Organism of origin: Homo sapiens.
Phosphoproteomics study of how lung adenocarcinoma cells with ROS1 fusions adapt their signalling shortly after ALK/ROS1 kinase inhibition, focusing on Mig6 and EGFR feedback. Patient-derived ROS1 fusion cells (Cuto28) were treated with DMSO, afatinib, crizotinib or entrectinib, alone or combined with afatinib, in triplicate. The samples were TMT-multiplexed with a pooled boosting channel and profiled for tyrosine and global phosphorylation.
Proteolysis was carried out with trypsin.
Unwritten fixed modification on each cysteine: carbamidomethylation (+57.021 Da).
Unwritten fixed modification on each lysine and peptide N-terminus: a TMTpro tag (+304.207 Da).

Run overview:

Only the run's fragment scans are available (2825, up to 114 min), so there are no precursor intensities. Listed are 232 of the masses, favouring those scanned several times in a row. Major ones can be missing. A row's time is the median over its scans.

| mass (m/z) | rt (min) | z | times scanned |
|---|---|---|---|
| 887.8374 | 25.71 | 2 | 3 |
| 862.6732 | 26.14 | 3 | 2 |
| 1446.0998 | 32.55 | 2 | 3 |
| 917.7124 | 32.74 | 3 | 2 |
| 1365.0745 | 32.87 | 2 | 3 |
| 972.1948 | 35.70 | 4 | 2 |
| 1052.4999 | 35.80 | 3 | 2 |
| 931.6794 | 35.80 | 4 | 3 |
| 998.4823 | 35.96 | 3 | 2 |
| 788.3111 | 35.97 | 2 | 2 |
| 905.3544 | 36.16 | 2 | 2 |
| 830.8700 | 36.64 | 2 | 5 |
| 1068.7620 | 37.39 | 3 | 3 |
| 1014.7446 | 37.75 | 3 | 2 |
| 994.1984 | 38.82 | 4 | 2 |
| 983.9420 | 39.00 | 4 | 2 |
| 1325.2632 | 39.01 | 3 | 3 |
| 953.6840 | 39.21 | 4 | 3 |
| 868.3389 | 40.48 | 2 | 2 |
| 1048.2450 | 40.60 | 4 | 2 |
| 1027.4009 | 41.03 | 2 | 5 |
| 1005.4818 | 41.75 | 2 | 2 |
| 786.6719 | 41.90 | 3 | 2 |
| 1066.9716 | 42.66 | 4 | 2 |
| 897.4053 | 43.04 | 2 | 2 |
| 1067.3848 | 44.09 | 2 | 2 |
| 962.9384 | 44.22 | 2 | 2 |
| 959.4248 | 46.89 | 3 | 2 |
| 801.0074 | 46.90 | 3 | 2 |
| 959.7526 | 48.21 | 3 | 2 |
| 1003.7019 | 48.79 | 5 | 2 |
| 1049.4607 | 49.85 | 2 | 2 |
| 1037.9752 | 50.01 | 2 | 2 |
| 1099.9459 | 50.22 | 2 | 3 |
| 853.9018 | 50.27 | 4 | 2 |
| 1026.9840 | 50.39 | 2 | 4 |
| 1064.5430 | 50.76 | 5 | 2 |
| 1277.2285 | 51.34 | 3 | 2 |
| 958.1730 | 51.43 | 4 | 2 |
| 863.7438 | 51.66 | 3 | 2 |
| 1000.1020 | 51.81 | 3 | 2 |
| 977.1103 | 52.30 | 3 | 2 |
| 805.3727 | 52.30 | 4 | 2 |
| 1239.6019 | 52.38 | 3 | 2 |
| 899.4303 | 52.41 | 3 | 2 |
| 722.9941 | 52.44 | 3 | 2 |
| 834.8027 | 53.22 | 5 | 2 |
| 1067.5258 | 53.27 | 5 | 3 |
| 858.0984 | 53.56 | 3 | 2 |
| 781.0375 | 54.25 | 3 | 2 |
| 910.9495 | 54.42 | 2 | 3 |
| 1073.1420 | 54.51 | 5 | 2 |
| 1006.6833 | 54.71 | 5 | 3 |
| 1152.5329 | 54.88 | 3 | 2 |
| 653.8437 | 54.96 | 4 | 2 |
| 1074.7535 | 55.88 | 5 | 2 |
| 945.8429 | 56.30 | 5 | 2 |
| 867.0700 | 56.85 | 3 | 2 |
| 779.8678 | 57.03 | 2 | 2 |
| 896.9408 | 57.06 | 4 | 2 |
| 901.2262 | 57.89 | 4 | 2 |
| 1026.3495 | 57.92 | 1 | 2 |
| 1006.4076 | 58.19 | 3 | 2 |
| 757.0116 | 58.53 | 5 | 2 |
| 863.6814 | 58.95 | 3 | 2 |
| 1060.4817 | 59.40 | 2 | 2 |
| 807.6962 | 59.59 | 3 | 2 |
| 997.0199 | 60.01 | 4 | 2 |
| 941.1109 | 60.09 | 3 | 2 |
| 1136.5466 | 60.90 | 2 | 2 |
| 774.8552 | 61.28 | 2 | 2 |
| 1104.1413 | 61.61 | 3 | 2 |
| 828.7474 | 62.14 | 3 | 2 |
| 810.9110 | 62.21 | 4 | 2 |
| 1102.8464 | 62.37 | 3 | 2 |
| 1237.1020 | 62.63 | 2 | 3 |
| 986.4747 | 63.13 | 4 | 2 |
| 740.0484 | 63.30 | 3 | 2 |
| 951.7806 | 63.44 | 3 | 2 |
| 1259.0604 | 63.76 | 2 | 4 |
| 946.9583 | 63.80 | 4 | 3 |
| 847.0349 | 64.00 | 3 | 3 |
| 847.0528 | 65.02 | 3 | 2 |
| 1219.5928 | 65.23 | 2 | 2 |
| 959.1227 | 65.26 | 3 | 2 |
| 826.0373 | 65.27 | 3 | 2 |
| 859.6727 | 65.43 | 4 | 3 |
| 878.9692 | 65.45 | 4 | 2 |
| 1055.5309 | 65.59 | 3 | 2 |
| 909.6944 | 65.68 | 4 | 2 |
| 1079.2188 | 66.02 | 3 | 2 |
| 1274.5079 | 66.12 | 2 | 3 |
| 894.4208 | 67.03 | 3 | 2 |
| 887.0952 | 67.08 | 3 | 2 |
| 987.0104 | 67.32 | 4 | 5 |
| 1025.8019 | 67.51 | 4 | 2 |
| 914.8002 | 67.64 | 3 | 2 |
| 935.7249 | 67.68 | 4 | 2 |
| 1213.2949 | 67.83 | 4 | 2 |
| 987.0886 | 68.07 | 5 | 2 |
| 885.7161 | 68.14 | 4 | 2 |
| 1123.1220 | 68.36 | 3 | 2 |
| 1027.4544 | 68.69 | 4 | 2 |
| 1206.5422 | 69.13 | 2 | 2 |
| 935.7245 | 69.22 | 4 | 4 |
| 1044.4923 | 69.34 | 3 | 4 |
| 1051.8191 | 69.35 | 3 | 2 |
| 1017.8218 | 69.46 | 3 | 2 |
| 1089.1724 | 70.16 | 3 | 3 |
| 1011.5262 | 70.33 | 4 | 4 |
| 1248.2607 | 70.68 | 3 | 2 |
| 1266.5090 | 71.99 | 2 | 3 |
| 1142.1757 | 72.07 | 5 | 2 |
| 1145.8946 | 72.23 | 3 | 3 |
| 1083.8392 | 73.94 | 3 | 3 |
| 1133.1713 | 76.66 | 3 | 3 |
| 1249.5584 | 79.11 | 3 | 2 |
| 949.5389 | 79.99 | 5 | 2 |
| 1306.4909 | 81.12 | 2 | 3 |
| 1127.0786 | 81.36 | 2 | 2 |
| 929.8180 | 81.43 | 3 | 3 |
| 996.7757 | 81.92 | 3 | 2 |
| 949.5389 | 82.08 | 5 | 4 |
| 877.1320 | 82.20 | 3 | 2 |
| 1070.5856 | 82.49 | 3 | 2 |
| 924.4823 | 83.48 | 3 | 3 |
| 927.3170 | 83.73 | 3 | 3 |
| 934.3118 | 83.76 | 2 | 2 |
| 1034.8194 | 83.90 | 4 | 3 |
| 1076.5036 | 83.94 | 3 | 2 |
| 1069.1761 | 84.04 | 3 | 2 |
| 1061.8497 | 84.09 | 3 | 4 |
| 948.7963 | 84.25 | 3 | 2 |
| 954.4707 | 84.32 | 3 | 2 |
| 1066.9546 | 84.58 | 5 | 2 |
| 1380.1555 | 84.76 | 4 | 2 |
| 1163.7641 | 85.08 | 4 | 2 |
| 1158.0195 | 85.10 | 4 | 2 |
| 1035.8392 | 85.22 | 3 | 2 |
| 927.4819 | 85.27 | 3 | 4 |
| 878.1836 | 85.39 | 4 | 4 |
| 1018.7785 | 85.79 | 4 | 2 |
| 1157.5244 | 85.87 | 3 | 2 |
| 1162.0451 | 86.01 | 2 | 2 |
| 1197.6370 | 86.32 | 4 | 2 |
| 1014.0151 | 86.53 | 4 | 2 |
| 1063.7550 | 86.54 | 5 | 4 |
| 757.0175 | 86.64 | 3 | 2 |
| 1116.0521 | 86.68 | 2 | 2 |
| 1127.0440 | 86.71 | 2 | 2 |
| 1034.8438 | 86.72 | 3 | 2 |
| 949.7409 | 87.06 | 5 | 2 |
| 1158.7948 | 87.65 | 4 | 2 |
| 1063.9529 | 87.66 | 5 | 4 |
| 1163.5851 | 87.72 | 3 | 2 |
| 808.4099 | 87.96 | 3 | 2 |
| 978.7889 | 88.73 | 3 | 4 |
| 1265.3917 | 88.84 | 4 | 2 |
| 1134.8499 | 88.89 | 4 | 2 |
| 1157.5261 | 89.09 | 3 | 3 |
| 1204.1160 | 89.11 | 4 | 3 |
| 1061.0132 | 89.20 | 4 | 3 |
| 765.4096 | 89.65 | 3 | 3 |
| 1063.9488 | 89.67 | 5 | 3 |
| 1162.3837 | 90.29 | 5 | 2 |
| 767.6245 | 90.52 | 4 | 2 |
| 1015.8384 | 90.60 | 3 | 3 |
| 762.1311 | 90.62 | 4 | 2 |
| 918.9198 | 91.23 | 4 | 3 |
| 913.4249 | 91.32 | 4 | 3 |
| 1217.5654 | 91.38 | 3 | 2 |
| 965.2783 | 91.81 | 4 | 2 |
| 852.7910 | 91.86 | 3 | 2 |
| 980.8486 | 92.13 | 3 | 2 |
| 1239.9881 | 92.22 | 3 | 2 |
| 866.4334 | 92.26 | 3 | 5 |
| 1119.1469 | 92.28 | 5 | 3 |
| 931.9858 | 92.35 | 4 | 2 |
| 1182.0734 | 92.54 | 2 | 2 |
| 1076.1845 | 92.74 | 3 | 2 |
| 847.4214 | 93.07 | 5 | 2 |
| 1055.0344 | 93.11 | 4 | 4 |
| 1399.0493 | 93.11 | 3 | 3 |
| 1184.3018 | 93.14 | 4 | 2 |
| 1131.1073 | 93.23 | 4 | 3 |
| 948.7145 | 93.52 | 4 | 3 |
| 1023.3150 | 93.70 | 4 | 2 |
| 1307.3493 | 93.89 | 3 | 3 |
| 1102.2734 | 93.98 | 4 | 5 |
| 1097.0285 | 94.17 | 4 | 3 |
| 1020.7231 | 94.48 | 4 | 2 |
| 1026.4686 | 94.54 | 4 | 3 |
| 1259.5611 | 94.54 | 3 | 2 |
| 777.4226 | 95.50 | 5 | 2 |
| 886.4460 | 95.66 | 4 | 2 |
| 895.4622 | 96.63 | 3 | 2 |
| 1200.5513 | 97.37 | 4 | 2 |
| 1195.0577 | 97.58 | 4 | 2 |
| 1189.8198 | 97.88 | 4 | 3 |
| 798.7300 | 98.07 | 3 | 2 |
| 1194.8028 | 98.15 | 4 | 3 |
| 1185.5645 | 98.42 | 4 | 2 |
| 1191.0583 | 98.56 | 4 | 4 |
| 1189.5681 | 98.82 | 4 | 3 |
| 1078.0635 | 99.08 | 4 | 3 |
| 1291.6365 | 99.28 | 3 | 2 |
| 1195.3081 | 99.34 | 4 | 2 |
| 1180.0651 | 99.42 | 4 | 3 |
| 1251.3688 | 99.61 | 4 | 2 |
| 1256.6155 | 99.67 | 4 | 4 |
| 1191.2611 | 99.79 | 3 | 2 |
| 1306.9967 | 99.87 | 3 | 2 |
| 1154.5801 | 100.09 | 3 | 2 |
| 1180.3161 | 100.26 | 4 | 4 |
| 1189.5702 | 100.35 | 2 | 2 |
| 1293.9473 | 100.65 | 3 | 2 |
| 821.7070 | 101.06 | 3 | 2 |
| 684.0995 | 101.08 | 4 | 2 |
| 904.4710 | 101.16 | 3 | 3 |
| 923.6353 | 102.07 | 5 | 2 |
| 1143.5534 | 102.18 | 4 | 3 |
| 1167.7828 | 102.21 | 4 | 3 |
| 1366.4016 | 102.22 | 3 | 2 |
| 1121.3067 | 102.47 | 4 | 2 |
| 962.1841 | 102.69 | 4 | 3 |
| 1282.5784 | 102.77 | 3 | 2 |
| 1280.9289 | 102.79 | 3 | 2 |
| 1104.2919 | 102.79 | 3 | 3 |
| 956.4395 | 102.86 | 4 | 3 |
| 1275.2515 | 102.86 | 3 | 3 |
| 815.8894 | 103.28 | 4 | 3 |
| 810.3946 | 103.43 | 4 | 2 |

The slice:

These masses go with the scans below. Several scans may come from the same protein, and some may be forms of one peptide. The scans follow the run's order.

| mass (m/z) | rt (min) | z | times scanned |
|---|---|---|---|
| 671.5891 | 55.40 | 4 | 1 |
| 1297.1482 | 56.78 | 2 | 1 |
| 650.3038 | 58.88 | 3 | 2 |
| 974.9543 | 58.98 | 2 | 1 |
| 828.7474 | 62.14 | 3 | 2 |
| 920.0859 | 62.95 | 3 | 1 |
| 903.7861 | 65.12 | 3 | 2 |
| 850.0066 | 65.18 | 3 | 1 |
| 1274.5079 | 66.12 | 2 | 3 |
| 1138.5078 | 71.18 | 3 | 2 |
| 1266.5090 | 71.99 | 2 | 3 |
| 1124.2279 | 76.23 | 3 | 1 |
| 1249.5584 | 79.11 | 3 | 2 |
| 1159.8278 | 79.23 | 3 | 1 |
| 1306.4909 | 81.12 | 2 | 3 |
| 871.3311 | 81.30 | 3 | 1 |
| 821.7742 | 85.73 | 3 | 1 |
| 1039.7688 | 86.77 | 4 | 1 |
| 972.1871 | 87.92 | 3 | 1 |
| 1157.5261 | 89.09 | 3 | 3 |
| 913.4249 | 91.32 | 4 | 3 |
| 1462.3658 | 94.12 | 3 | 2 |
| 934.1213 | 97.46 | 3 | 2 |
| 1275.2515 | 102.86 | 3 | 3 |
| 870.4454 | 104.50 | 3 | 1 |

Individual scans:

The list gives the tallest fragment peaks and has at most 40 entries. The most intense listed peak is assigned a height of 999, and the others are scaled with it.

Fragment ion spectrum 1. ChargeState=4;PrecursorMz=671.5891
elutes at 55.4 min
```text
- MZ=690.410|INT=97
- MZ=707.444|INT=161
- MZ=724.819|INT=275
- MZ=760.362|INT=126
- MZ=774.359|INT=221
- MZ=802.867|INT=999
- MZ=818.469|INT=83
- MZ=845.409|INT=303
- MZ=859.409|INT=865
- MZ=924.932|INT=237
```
Top hit: EDSARVY(+79.97)ENVGLMQQQK
Estimated probability: 90%
Lower-ranked matches: none
From: Tyrosine-protein phosphatase non-receptor type 11 (PTPN11, Q06124)
Peak annotations: 690.410 = y3-NH3+, 707.444 = y3+, 724.819 = b9++, 774.359 = b10++, 802.867 = b11++, 818.469 = y4-NH3+, 859.409 = b12++, 924.932 = b13++

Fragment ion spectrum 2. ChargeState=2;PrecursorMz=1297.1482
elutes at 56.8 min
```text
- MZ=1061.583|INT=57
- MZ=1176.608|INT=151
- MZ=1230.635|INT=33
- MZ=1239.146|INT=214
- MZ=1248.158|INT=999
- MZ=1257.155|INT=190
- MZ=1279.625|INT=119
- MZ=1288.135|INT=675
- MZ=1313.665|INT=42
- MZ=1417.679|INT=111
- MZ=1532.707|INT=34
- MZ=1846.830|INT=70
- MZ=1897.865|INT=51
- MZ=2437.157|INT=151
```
Top hit: SLLEGQEDHY(+79.97)NNLSASK
Estimated probability: 90%
Lower-ranked matches: none
From: Keratin, type I cytoskeletal 19 (KRT19, P08727) (or a close relative)
Peak annotations: 1061.583 = b7+, 1176.608 = b8+, 1248.158 = precursor-H3PO4++, 1288.135 = precursor-H2O++, 1313.665 = b9+, 1417.679 = y9+, 1532.707 = y10+, 1846.830 = y13+, 1897.865 = b13+

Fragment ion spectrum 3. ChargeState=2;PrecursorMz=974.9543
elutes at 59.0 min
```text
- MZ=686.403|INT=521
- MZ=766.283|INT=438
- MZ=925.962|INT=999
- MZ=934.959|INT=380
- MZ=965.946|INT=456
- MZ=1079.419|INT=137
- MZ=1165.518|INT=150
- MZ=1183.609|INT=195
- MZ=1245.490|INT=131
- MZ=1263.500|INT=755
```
Top hit: MHLPSPTDSNFY(+79.97)R
Estimated probability: 80%
Lower-ranked matches: MHLPSPTDS(+79.97)NFYR - 10%
Too few site-determining ions to place the modification firmly.
From: Epidermal growth factor receptor (EGFR, P00533)
Peak annotations for the leading candidate: 686.403 = b3+, 766.283 = y5+, 925.962 = precursor-H3PO4++, 965.946 = precursor-H2O++, 1079.419 = y8+, 1183.609 = b8+, 1245.490 = y10-H2O+, 1263.500 = y10+

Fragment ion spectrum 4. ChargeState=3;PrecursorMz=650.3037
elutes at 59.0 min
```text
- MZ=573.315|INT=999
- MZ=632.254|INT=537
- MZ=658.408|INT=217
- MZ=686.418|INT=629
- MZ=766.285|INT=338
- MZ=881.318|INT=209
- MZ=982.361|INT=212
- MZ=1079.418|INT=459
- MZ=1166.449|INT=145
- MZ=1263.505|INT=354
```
Top hit: MHLPSPTDSNFY(+79.97)R
Estimated probability: 99%
Lower-ranked matches: none
From: Epidermal growth factor receptor (EGFR, P00533)
Peak annotations: 573.315 = b2+, 632.254 = y10++, 658.408 = a3+, 766.285 = y5+, 881.318 = y6+, 982.361 = y7+, 1079.418 = y8+, 1166.449 = y9+, 1263.505 = y10+

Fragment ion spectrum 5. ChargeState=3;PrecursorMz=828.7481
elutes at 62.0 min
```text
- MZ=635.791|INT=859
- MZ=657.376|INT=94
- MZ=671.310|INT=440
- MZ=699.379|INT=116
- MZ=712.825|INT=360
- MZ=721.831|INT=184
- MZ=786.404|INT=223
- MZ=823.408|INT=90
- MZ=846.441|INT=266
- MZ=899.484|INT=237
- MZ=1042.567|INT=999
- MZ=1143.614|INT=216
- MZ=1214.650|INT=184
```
Top hit: HSQELQY(+79.97)ATPVFQEVAPR
Estimated probability: 90%
Lower-ranked matches: none
From: Allergin-1 (MILR1, Q7Z6M3)
Peak annotations: 635.791 = b7++, 671.310 = b8++, 699.379 = y6+, 712.825 = b9-H2O++, 721.831 = b9++, 786.404 = b4+, 846.441 = y7+, 899.484 = b5+, 1042.567 = y9+, 1143.614 = y10+, 1214.650 = y11+

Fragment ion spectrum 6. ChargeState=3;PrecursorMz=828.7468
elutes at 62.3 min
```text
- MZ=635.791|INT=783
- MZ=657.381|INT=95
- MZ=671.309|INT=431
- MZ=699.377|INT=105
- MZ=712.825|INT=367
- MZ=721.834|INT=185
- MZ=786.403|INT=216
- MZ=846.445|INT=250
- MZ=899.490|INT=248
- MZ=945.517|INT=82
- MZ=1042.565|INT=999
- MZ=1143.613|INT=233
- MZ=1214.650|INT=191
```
Same precursor as scan 5 and at about the same time. Recurring here: that scan's b7++, b8++, b9++, y6+, y7+, y9+, y10+ and y11+.
Top hit: HSQELQY(+79.97)ATPVFQEVAPR
Estimated probability: 90%
Lower-ranked matches: none
From: Allergin-1 (MILR1, Q7Z6M3)
Peak annotations: 635.791 = b7++, 671.309 = b8++, 699.377 = y6+, 712.825 = b9-H2O++, 721.834 = b9++, 786.403 = b4+, 846.445 = y7+, 899.490 = b5+, 945.517 = y8+, 1042.565 = y9+, 1143.613 = y10+, 1214.650 = y11+

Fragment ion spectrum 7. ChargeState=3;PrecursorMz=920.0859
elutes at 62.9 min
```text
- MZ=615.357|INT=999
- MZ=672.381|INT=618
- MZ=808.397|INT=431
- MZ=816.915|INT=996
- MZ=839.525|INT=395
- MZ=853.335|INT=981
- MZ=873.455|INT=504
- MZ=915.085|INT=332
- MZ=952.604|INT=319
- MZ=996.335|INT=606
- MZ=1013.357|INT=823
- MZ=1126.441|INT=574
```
Top hit: LHGLNINYNCEICGNY(+79.97)TYR
Estimated probability: 45%
Lower-ranked matches: LHGLNINYNCEICGNYTY(+79.97)R - 45%
Too few site-determining ions to place the modification firmly.
From: Splicing factor 3A subunit 3 (SF3A3, Q12874)
Peak annotations for the leading candidate: 615.357 = b8++, 672.381 = b9++, 808.397 = b11-NH3++, 816.915 = b11++, 839.525 = b5+, 853.335 = y6+, 873.455 = b12++, 952.604 = b6+, 996.335 = y7-NH3+, 1013.357 = y7+, 1126.441 = y8+

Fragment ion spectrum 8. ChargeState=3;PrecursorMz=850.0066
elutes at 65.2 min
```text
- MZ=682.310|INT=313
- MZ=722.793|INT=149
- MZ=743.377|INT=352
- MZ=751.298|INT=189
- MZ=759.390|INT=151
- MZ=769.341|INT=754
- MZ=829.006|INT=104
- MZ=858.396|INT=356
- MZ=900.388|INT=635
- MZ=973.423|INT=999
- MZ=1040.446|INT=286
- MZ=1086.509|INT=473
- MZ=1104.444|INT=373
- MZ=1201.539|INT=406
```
Top hit: SMGYDDLDY(+79.97)GM(+15.99)MSDYGTAR
Estimated probability: 90%
Lower-ranked matches: SMGYDDLDY(+79.97)GMM(+15.99)SDYGTAR - 5%
Too few site-determining ions to place the modification firmly.
From: Catenin delta-1 (CTNND1, O60716)
Peak annotations for the leading candidate: 682.310 = y6+, 743.377 = b4+, 769.341 = y7+, 858.396 = b5+, 900.388 = y8+, 973.423 = b6+, 1040.446 = y10-CH4SO+, 1086.509 = b7+, 1104.444 = y10+, 1201.539 = b8+

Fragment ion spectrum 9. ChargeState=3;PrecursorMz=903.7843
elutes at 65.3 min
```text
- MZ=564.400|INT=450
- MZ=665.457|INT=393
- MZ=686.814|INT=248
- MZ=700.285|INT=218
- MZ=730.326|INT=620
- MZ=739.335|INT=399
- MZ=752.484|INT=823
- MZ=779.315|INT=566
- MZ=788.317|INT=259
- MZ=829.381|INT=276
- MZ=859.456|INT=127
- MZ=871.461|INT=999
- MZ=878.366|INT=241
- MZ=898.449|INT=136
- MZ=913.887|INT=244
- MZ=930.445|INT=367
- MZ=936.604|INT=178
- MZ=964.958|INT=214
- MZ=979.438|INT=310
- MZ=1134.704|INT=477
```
Top hit: SGRDY(+79.97)STVSAS(+79.97)PTALSTLK
Estimated probability: 40%
Lower-ranked matches: SGRDYSTVS(+79.97)AS(+79.97)PTALSTLK - 10%; S(+79.97)GRDYSTVSAS(+79.97)PTALSTLK - 5%; SGRDYS(+79.97)TVSAS(+79.97)PTALSTLK - 5%
Too few site-determining ions to place the modification firmly.
From: Rho guanine nucleotide exchange factor 5 (ARHGEF5, Q12774), if the peptide is right
Peak annotations for the leading candidate: 564.400 = y2+, 665.457 = y3+, 739.335 = b11-H3PO4++, 752.484 = y4+, 779.315 = b11-H2O++, 788.317 = b11++, 878.366 = b13-H2O++, 913.887 = b14-H2O++, 930.445 = b15-H3PO4++, 936.604 = y6+, 979.438 = b15++, 1134.704 = y8+

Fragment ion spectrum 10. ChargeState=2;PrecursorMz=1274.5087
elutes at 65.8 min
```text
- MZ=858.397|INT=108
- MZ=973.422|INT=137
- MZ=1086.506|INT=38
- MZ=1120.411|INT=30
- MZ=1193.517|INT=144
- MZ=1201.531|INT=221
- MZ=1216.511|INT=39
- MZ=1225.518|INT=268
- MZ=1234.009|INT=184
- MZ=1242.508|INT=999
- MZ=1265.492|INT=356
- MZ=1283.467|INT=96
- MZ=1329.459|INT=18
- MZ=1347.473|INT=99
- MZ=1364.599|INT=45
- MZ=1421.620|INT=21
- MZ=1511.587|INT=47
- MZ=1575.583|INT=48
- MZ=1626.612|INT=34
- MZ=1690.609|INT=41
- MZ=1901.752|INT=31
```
Top hit: SMGYDDLDYGMM(+15.99)SDY(+79.97)GTAR
Estimated probability: 50%
Lower-ranked matches: SMGYDDLDYGM(+15.99)MSDY(+79.97)GTAR - 40%
Too few site-determining ions to place the modification firmly.
From: Catenin delta-1 (CTNND1, O60716)
Peak annotations for the leading candidate: 858.397 = b5+, 973.422 = b6+, 1086.506 = b7+, 1120.411 = y10-CH4SO+, 1201.531 = b8+, 1225.518 = precursor-H3PO4++, 1242.508 = precursor-CH4SO++, 1265.492 = precursor-H2O++, 1283.467 = y11-CH4SO+, 1329.459 = y11-H2O+, 1347.473 = y11+, 1364.599 = b9+, 1421.620 = b10+, 1511.587 = y13-CH4SO+, 1575.583 = y13+, 1626.612 = y14-CH4SO+, 1690.609 = y14+, 1901.752 = b14+

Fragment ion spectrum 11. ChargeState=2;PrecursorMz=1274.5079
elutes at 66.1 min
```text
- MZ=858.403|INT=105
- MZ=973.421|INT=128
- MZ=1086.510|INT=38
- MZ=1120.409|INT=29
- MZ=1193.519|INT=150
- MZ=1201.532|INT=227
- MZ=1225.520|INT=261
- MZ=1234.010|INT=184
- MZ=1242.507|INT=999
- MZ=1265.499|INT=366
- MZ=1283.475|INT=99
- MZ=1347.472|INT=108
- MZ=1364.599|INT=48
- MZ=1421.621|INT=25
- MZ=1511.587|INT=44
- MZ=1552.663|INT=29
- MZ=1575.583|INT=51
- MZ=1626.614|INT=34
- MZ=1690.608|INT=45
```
The same neutral mass as scan 8, at another charge. A modification may sit on another residue here, which would move the fragments between the two sites. The peaks in common include that scan's b5+, b6+, b7+ and b8+.
Top hit: SMGYDDLDYGMM(+15.99)SDY(+79.97)GTAR
Estimated probability: 85%
Lower-ranked matches: none
From: Catenin delta-1 (CTNND1, O60716)
Peak annotations: 858.403 = b5+, 973.421 = b6+, 1086.510 = b7+, 1120.409 = y10-CH4SO+, 1201.532 = b8+, 1225.520 = precursor-H3PO4++, 1242.507 = precursor-CH4SO++, 1265.499 = precursor-H2O++, 1283.475 = y11-CH4SO+, 1347.472 = y11+, 1364.599 = b9+, 1421.621 = b10+, 1511.587 = y13-CH4SO+, 1552.663 = b11+, 1575.583 = y13+, 1626.614 = y14-CH4SO+, 1690.608 = y14+

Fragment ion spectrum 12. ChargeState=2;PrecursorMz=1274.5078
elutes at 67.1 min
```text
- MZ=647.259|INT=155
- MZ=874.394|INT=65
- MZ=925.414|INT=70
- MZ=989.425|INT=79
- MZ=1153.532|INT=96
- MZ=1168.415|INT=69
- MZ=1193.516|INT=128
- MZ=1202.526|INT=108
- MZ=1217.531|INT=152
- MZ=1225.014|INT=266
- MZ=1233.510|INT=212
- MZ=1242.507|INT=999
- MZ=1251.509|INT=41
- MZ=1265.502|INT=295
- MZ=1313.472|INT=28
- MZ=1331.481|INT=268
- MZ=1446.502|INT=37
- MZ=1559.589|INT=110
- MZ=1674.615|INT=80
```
Top hit: SM(+15.99)GYDDLDYGMMSDY(+79.97)GTAR
Estimated probability: 85%
Lower-ranked matches: none
From: Catenin delta-1 (CTNND1, O60716)
Peak annotations: 647.259 = y5+, 874.394 = b5+, 989.425 = b6+, 1153.532 = b8-CH4SO+, 1168.415 = y10+, 1217.531 = b8+, 1242.507 = precursor-CH4SO++, 1265.502 = precursor-H2O++, 1313.472 = y11-H2O+, 1331.481 = y11+, 1446.502 = y12+, 1559.589 = y13+, 1674.615 = y14+

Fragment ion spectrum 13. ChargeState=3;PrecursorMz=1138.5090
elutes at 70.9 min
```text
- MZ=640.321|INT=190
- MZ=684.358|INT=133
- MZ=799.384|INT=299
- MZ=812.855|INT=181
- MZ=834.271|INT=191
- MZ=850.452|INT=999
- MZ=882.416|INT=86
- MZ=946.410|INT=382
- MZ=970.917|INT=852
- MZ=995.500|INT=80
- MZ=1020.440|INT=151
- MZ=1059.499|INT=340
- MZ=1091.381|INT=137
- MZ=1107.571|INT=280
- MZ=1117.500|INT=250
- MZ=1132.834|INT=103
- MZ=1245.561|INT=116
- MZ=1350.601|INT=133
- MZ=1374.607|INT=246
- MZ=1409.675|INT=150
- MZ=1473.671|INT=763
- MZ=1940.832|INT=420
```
Top hit: SYEDM(+15.99)IGEEVPSDQYY(+79.97)WAPLAQHER
Estimated probability: 80%
Lower-ranked matches: SYEDM(+15.99)IGEEVPSDQY(+79.97)YWAPLAQHER - 10%
Too few site-determining ions to place the modification firmly.
From: Catenin delta-1 (CTNND1, O60716)
Peak annotations for the leading candidate: 640.321 = y5+, 684.358 = b3+, 799.384 = b4+, 812.855 = y12-NH3++, 834.271 = PSDQYY(+79.97) internal, 850.452 = y7+, 882.416 = b5-CH4SO+, 946.410 = b5+, 970.917 = y15++, 995.500 = b6-CH4SO+, 1059.499 = b6+, 1107.571 = y9+, 1132.834 = precursor-NH3+++, 1245.561 = b8+, 1350.601 = y10+, 1374.607 = b9+, 1409.675 = b10-CH4SO+, 1473.671 = b10+, 1940.832 = y15+

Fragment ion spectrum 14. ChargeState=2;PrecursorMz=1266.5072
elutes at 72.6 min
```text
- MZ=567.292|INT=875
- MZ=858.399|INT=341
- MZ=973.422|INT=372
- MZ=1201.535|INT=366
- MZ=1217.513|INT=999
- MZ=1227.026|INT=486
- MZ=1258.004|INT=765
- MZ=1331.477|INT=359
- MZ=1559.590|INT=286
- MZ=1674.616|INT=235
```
Against scan 8, this peptide measures about 16.00 Da lighter. Recurring here: that scan's b5+, b6+ and b8+.
Top hit: SMGYDDLDY(+79.97)GMMSDYGTAR
Estimated probability: 55%
Lower-ranked matches: none
From: Catenin delta-1 (CTNND1, O60716), if the peptide is right
Peak annotations: 567.292 = y5+, 858.399 = b5+, 973.422 = b6+, 1201.535 = b8+, 1217.513 = precursor-H3PO4++, 1258.004 = precursor-NH3++, 1331.477 = y11+, 1559.590 = y13+, 1674.616 = y14+

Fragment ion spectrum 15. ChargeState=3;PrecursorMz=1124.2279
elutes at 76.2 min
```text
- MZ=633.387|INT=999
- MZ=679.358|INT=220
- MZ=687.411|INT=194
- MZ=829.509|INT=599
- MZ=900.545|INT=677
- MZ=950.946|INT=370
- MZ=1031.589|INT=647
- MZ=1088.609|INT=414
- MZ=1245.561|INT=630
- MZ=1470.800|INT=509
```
Top hit: TVQPVAMGPDGLPVDASSVSNNY(+79.97)IQTLGR
Estimated probability: 90%
Lower-ranked matches: none
From: Catenin delta-1 (CTNND1, O60716)
Peak annotations: 633.387 = b3+, 687.411 = y6+, 829.509 = b5+, 900.545 = b6+, 950.946 = y17++, 1031.589 = b7+, 1088.609 = b8+, 1245.561 = y10+, 1470.800 = b12+

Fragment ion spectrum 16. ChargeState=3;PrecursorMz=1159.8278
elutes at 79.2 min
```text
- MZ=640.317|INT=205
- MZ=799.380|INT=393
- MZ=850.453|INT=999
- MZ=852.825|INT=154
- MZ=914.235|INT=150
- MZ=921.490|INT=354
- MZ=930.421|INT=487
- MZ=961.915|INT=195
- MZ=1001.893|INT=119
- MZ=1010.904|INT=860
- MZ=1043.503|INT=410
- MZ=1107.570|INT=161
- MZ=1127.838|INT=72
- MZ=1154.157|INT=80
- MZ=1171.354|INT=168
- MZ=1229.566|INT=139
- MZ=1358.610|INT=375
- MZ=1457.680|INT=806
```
Top hit: SYEDMIGEEVPS(+79.97)DQY(+79.97)YWAPLAQHER
Estimated probability: 45%
Lower-ranked matches: SYEDMIGEEVPSDQY(+79.97)Y(+79.97)WAPLAQHER - 20%; SYEDMIGEEVPS(+79.97)DQYY(+79.97)WAPLAQHER - 20%
Too few site-determining ions to place the modification firmly.
From: Catenin delta-1 (CTNND1, O60716)
Peak annotations for the leading candidate: 640.317 = y5+, 799.380 = b4+, 850.453 = y7+, 914.235 = PS(+79.97)DQY(+79.97)Y internal, 921.490 = y8+, 930.421 = b5+, 961.915 = y15-H3PO4++, 1001.893 = y15-H2O++, 1010.904 = y15++, 1043.503 = b6+, 1107.570 = y9+, 1154.157 = precursor-NH3+++, 1229.566 = b8+, 1358.610 = b9+, 1457.680 = b10+

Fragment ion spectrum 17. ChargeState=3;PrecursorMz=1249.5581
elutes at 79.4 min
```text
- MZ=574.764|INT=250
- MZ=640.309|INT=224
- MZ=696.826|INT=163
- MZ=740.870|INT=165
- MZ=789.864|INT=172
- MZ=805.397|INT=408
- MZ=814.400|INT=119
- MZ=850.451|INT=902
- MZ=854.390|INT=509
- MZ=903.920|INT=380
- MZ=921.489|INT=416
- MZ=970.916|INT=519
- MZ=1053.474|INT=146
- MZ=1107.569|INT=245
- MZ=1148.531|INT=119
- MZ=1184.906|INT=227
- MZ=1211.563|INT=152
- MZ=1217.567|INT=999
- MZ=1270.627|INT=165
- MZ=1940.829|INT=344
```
Top hit: LRS(+79.97)YEDMIGEEVPSDQY(+79.97)YWAPLAQHER
Estimated probability: 45%
Lower-ranked matches: LRSY(+79.97)EDMIGEEVPSDQY(+79.97)YWAPLAQHER - 35%; LRS(+79.97)YEDMIGEEVPSDQYY(+79.97)WAPLAQHER - 5%
Too few site-determining ions to place the modification firmly.
From: Catenin delta-1 (CTNND1, O60716)
Peak annotations for the leading candidate: 574.764 = b6++, 640.309 = y5+, 696.826 = b8++, 740.870 = b10-H3PO4++, 789.864 = b10++, 805.397 = b11-H3PO4++, 850.451 = y7+, 854.390 = b11++, 903.920 = b12++, 921.489 = y8+, 970.916 = y15++, 1053.474 = b15++, 1107.569 = y9+, 1148.531 = b6+, 1270.627 = y10+, 1940.829 = y15+

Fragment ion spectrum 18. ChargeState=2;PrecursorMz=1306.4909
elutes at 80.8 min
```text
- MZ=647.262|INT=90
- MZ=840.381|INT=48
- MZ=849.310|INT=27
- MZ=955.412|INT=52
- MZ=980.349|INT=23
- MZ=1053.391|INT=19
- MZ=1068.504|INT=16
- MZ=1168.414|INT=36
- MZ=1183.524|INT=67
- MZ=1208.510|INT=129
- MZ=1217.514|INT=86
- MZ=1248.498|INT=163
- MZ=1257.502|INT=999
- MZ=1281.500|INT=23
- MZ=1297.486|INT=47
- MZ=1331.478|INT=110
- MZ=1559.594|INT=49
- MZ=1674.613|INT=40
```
Against scan 12, this peptide measures about 63.97 Da heavier. The peaks in common include that scan's y10+, y11+, y13+ and y14+. Shifted by that mass: scan 12's b6+ to 1053.391, b8+ to 1281.500.
Top hit: S(+79.97)MGYDDLDYGMMSDY(+79.97)GTAR
Estimated probability: 90%
Lower-ranked matches: none
From: Catenin delta-1 (CTNND1, O60716)
Peak annotations: 840.381 = b5-H3PO4+, 849.310 = y7+, 955.412 = b6-H3PO4+, 980.349 = y8+, 1053.391 = b6+, 1068.504 = b7-H3PO4+, 1168.414 = y10+, 1183.524 = b8-H3PO4+, 1257.502 = precursor-H3PO4++, 1281.500 = b8+, 1297.486 = precursor-H2O++, 1331.478 = y11+, 1559.594 = y13+, 1674.613 = y14+

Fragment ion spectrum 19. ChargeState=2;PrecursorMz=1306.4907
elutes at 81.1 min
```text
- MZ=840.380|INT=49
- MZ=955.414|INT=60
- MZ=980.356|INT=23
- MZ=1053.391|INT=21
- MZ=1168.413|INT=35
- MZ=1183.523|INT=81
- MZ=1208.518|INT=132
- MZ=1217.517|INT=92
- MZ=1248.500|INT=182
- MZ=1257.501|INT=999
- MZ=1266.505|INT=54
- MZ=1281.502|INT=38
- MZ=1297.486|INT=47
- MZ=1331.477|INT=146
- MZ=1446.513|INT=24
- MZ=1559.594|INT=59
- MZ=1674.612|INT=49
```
The same precursor as scan 18 and at about the same time. Recurring here: scan 18's b6+, b8+, y8+, y10+, y11+, y13+ and y14+.
Top hit: S(+79.97)MGYDDLDYGMMSDY(+79.97)GTAR
Estimated probability: 90%
Lower-ranked matches: none
From: Catenin delta-1 (CTNND1, O60716)
Peak annotations: 840.380 = b5-H3PO4+, 955.414 = b6-H3PO4+, 980.356 = y8+, 1053.391 = b6+, 1168.413 = y10+, 1183.523 = b8-H3PO4+, 1257.501 = precursor-H3PO4++, 1281.502 = b8+, 1297.486 = precursor-H2O++, 1331.477 = y11+, 1446.513 = y12+, 1559.594 = y13+, 1674.612 = y14+

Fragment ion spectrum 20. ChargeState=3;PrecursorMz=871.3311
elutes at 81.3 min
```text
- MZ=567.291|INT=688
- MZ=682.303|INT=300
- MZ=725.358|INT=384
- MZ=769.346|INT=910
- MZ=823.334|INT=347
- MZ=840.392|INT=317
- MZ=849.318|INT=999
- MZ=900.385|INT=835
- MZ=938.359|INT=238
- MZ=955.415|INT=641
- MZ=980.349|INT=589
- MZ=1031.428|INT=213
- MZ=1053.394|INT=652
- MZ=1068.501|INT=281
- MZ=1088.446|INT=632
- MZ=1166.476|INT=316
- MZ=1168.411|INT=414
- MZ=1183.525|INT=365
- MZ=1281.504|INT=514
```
Relative to scan 12, this peptide measures about 63.97 Da heavier. Moved by the same mass: scan 12's b5+ to 938.359, b6+ to 1053.394, b8+ to 1281.504.
Top hit: S(+79.97)MGYDDLDY(+79.97)GMMSDYGTAR
Estimated probability: 99%
Lower-ranked matches: none
From: Catenin delta-1 (CTNND1, O60716)
Peak annotations: 567.291 = y5+, 682.303 = y6+, 725.358 = b4-H3PO4+, 769.346 = y7+, 823.334 = b4+, 840.392 = b5-H3PO4+, 900.385 = y8+, 938.359 = b5+, 955.415 = b6-H3PO4+, 1031.428 = y9+, 1053.394 = b6+, 1068.501 = b7-H3PO4+, 1088.446 = y10+, 1166.476 = b7+, 1183.525 = b8-H3PO4+, 1281.504 = b8+

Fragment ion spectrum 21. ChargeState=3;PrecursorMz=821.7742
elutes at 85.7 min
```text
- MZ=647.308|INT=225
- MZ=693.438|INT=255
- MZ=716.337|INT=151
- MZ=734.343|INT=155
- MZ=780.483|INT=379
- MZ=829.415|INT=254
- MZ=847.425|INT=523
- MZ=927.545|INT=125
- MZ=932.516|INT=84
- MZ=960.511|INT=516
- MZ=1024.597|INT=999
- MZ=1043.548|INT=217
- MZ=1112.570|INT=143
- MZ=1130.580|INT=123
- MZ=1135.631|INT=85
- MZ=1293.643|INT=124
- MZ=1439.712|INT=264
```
Top hit: Y(+79.97)VSLITSYQPFSLEK
Estimated probability: 99%
Lower-ranked matches: none
From: Interferon gamma receptor 1 (IFNGR1, P15260)
Peak annotations: 647.308 = b2+, 693.438 = y3+, 716.337 = b3-H2O+, 734.343 = b3+, 780.483 = y4+, 829.415 = b4-H2O+, 847.425 = b4+, 927.545 = y5+, 932.516 = a5+, 960.511 = b5+, 1024.597 = y6+, 1043.548 = b6-H2O+, 1130.580 = b7-H2O+, 1135.631 = y7-NH3+, 1293.643 = b8-H2O+, 1439.712 = b9+

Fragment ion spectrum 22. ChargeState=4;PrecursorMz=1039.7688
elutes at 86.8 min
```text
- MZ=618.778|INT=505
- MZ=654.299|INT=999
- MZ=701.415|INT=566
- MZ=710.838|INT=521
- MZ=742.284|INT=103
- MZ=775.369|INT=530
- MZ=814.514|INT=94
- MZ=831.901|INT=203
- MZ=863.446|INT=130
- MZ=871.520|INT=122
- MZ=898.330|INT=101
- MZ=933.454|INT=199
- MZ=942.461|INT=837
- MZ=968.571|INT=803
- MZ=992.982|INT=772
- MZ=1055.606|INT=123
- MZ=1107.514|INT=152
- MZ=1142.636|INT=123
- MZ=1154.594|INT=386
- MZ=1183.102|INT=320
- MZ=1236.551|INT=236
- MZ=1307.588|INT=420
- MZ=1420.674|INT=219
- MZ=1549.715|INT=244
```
Top hit: LDDQSEDEALELEGPLITPGSGSIY(+79.97)SSPGLYSK
Estimated probability: 99%
Lower-ranked matches: none
From: Fermitin family homolog 2 (FERMT2, Q96AC1)
Peak annotations: 701.415 = y3+, 863.446 = b5+, 871.520 = y5+, 933.454 = y15-H2O++, 942.461 = y15++, 968.571 = y6+, 992.982 = y16++, 1055.606 = y7+, 1107.514 = b7+, 1142.636 = y8+, 1154.594 = y19++, 1183.102 = y20++, 1236.551 = b8+, 1307.588 = b9+, 1420.674 = b10+, 1549.715 = b11+

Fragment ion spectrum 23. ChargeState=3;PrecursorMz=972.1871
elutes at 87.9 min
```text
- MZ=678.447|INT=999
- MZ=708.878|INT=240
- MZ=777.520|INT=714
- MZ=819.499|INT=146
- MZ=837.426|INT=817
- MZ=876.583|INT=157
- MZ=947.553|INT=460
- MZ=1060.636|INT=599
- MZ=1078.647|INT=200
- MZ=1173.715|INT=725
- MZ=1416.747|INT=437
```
Top hit: LINSSQLLY(+79.97)QEYSDVVLNK
Estimated probability: 95%
Lower-ranked matches: none
From: Rho guanine nucleotide exchange factor 5 (ARHGEF5, Q12774)
Peak annotations: 678.447 = y3+, 777.520 = y4+, 819.499 = b5+, 876.583 = y5+, 947.553 = b6+, 1060.636 = b7+, 1078.647 = y7+, 1173.715 = b8+, 1416.747 = b9+

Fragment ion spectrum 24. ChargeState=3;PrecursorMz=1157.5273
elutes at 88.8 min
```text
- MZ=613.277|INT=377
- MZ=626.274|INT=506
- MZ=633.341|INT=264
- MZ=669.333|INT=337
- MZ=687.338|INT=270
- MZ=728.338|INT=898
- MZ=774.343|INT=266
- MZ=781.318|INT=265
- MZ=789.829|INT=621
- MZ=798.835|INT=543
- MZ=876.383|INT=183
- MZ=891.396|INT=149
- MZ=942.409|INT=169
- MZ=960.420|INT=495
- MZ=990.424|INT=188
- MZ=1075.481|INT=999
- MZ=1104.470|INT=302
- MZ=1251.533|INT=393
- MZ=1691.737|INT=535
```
Top hit: EAQY(+79.97)NNFSGNSLPEYPTVPSYPGSGQWP
Estimated probability: 90%
Lower-ranked matches: none
From: Secretory carrier-associated membrane protein 4 (SCAMP4, Q969E2)
Peak annotations: 613.277 = y6-H2O+, 687.338 = PEYPTV internal, 728.338 = y7+, 876.383 = b4+, 891.396 = y8+, 960.420 = y9-H2O+, 990.424 = b5+, 1075.481 = y10+, 1104.470 = b6+, 1251.533 = b7+, 1691.737 = b12-H2O+

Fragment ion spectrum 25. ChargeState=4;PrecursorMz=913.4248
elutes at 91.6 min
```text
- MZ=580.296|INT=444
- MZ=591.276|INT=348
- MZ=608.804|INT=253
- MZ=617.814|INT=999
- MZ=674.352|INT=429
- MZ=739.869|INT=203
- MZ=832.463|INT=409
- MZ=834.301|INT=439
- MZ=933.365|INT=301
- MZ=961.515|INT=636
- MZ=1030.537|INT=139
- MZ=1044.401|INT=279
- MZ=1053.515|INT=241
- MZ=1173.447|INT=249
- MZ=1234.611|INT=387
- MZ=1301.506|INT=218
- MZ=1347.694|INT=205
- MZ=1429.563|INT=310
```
Top hit: VAEDLESEGLMAEEVQAVQQQEVY(+79.97)GMMPR
Estimated probability: 90%
Lower-ranked matches: none
From: Spectrin alpha chain, non-erythrocytic 1 (SPTAN1, Q13813)
Peak annotations: 591.276 = y5+, 834.301 = y6+, 933.365 = y7+, 961.515 = b6+, 1030.537 = b7-H2O+, 1044.401 = y8-H2O+, 1173.447 = y9-NH3+, 1234.611 = b9+, 1301.506 = y10-NH3+, 1347.694 = b10+, 1429.563 = y11-NH3+

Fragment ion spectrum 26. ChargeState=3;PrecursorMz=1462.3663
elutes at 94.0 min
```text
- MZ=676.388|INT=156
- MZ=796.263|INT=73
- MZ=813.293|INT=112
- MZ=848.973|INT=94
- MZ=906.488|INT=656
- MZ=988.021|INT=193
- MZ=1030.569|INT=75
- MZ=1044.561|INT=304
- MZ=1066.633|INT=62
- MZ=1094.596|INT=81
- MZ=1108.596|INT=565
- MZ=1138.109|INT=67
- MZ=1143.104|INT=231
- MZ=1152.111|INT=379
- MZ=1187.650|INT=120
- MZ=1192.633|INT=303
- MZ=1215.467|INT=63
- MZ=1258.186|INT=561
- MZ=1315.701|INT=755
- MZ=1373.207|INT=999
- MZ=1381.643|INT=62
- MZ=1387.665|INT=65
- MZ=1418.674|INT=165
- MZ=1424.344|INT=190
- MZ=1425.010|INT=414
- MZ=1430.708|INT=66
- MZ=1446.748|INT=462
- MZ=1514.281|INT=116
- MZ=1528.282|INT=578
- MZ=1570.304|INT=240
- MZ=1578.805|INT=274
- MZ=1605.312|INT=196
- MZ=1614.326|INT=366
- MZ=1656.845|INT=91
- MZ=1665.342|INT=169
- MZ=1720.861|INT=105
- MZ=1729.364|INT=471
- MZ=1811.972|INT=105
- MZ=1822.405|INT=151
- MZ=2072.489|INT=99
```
Top hit: EKAEERPTFDYLQSVLDDFYTATEGQY(+79.97)QQQP
Estimated probability: 99%
Lower-ranked matches: none
From: Tyrosine-protein kinase Lyn (LYN, P07948)
Peak annotations: 676.388 = b6++, 848.973 = b9++, 906.488 = b10++, 988.021 = b11++, 1044.561 = b12++, 1066.633 = b4+, 1108.596 = b13++, 1143.104 = b14-H2O++, 1152.111 = b14++, 1192.633 = b15-H2O++, 1258.186 = b16++, 1315.701 = b17++, 1373.207 = b18++, 1446.748 = b19++, 1528.282 = b20++, 1570.304 = b21-NH3++, 1578.805 = b21++, 1605.312 = b22-H2O++, 1614.326 = b22++, 1720.861 = b24-NH3++, 1729.364 = b24++, 1811.972 = b10+

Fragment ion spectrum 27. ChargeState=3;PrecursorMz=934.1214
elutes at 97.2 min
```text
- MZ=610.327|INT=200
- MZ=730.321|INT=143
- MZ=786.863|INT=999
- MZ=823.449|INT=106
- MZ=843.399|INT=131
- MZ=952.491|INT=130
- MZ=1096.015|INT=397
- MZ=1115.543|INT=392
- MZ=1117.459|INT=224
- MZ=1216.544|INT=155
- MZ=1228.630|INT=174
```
Top hit: EVPY(+79.97)EDVENLIYENVAAIQAH
Estimated probability: 90%
Lower-ranked matches: none
From: Receptor-type tyrosine-protein phosphatase H (PTPRH, Q9HD43)
Peak annotations: 610.327 = y6+, 823.449 = y8+, 952.491 = y9+, 1115.543 = y10+, 1117.459 = b6+, 1216.544 = b7+, 1228.630 = y11+

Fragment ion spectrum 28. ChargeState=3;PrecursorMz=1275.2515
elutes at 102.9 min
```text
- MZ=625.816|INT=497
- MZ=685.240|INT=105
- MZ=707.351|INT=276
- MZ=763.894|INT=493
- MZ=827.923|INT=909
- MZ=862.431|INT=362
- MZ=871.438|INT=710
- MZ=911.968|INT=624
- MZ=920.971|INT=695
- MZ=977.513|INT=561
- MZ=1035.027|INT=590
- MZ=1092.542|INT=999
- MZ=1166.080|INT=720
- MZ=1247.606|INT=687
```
Compared with scan 26, this peptide measures about 561.34 Da lighter. Shifted by that mass, divided by the ion's charge: scan 26's b10++ to 625.816 (b8++ here), b11++ to 707.351 (b9++ here), b12++ to 763.894 (b10++ here), b13++ to 827.923 (b11++ here), b14++ to 871.438 (b12++ here).
Top hit: AEERPTFDYLQSVLDDFYTATEGQY(+79.97)QQQP
Estimated probability: 75%
Lower-ranked matches: AEERPTFDYLQSVLDDFY(+79.97)TATEGQYQQQP - 10%
Too few site-determining ions to place the modification firmly.
From: Tyrosine-protein kinase Lyn (LYN, P07948)
Peak annotations for the leading candidate: 625.816 = b8++, 707.351 = b9++, 763.894 = b10++, 827.923 = b11++, 862.431 = b12-H2O++, 871.438 = b12++, 911.968 = b13-H2O++, 920.971 = b13++, 977.513 = b14++, 1035.027 = b15++, 1092.542 = b16++, 1166.080 = b17++, 1247.606 = b18++

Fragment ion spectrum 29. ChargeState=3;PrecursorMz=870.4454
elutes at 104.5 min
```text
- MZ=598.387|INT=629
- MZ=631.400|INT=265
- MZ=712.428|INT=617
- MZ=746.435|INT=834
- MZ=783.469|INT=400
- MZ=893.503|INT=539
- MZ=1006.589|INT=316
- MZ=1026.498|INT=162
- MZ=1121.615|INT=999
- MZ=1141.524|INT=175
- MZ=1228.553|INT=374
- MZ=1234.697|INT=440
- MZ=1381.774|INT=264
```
Top hit: VVQDFIDIFSDY(+79.97)ANFK
Estimated probability: 99%
Lower-ranked matches: none
From: Receptor-type tyrosine-protein phosphatase epsilon (PTPRE, P23469)
Peak annotations: 598.387 = y2+, 712.428 = y3+, 746.435 = b4+, 783.469 = y4+, 893.503 = b5+, 1006.589 = b6+, 1026.498 = y5+, 1121.615 = b7+, 1141.524 = y6+, 1228.553 = y7+, 1234.697 = b8+, 1381.774 = b9+

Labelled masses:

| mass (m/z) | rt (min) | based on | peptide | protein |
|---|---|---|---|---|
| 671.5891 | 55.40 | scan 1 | EDSARVY(+79.97)ENVGLMQQQK | PTPN11 |
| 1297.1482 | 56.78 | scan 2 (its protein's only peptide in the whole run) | SLLEGQEDHY(+79.97)NNLSASK | KRT19 (or a close relative) (rests on one peptide) |
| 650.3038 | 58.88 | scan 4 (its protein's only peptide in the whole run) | MHLPSPTDSNFY(+79.97)R | EGFR (rests on one peptide) |
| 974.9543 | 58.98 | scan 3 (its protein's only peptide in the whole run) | MHLPSPTDSNFY(+79.97)R (site uncertain) | EGFR (rests on one peptide) |
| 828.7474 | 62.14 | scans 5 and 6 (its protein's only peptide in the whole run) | HSQELQY(+79.97)ATPVFQEVAPR | MILR1 (rests on one peptide) |
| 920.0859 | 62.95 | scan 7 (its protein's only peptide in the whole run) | LHGLNINYNCEICGNY(+79.97)TYR (site uncertain) | SF3A3 (rests on one peptide) |
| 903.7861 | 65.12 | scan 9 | SGRDY(+79.97)STVSAS(+79.97)PTALSTLK (only a guess) | ARHGEF5, if the peptide is right |
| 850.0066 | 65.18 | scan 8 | SMGYDDLDY(+79.97)GM(+15.99)MSDYGTAR (site uncertain) | CTNND1 |
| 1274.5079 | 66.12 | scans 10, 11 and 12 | SMGYDDLDYGMM(+15.99)SDY(+79.97)GTAR | CTNND1 |
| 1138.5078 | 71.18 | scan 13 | SYEDM(+15.99)IGEEVPSDQYY(+79.97)WAPLAQHER (site uncertain) | CTNND1 |
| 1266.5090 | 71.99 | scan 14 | SMGYDDLDY(+79.97)GMMSDYGTAR (uncertain) | CTNND1, if the peptide is right |
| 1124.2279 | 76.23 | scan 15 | TVQPVAMGPDGLPVDASSVSNNY(+79.97)IQTLGR | CTNND1 |
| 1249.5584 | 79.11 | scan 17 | LRS(+79.97)YEDMIGEEVPSDQY(+79.97)YWAPLAQHER (site uncertain) | CTNND1 |
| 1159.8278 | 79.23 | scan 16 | SYEDMIGEEVPS(+79.97)DQY(+79.97)YWAPLAQHER (site uncertain) | CTNND1 |
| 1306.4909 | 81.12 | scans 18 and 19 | S(+79.97)MGYDDLDYGMMSDY(+79.97)GTAR | CTNND1 |
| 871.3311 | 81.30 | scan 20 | S(+79.97)MGYDDLDY(+79.97)GMMSDYGTAR | CTNND1 |
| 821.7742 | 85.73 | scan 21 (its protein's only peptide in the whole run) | Y(+79.97)VSLITSYQPFSLEK | IFNGR1 (rests on one peptide) |
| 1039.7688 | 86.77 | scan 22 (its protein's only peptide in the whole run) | LDDQSEDEALELEGPLITPGSGSIY(+79.97)SSPGLYSK | FERMT2 (rests on one peptide) |
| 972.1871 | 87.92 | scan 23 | LINSSQLLY(+79.97)QEYSDVVLNK | ARHGEF5 |
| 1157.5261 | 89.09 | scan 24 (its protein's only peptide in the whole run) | EAQY(+79.97)NNFSGNSLPEYPTVPSYPGSGQWP | SCAMP4 (rests on one peptide) |
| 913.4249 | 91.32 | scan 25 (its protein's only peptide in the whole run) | VAEDLESEGLMAEEVQAVQQQEVY(+79.97)GMMPR | SPTAN1 (rests on one peptide) |
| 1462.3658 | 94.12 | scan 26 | EKAEERPTFDYLQSVLDDFYTATEGQY(+79.97)QQQP | LYN |
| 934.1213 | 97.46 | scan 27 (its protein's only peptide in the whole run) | EVPY(+79.97)EDVENLIYENVAAIQAH | PTPRH (rests on one peptide) |
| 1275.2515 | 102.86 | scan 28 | AEERPTFDYLQSVLDDFYTATEGQY(+79.97)QQQP (site uncertain) | LYN |
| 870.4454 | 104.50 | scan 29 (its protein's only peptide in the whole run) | VVQDFIDIFSDY(+79.97)ANFK | PTPRE (rests on one peptide) |

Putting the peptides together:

- Scans 8, 10, 11, 12, 13, 15, 16, 17, 18, 19 and 20: 4 peptides of Catenin delta-1 (CTNND1, O60716). These scans cover residues 152-180, 288-306 and 318-344 of its 968 residues. Scan 14 may belong here too.
- Scans 26 and 28: 2 peptides of Tyrosine-protein kinase Lyn (LYN, P07948). These scans cover residues 482-512 of its 512 residues.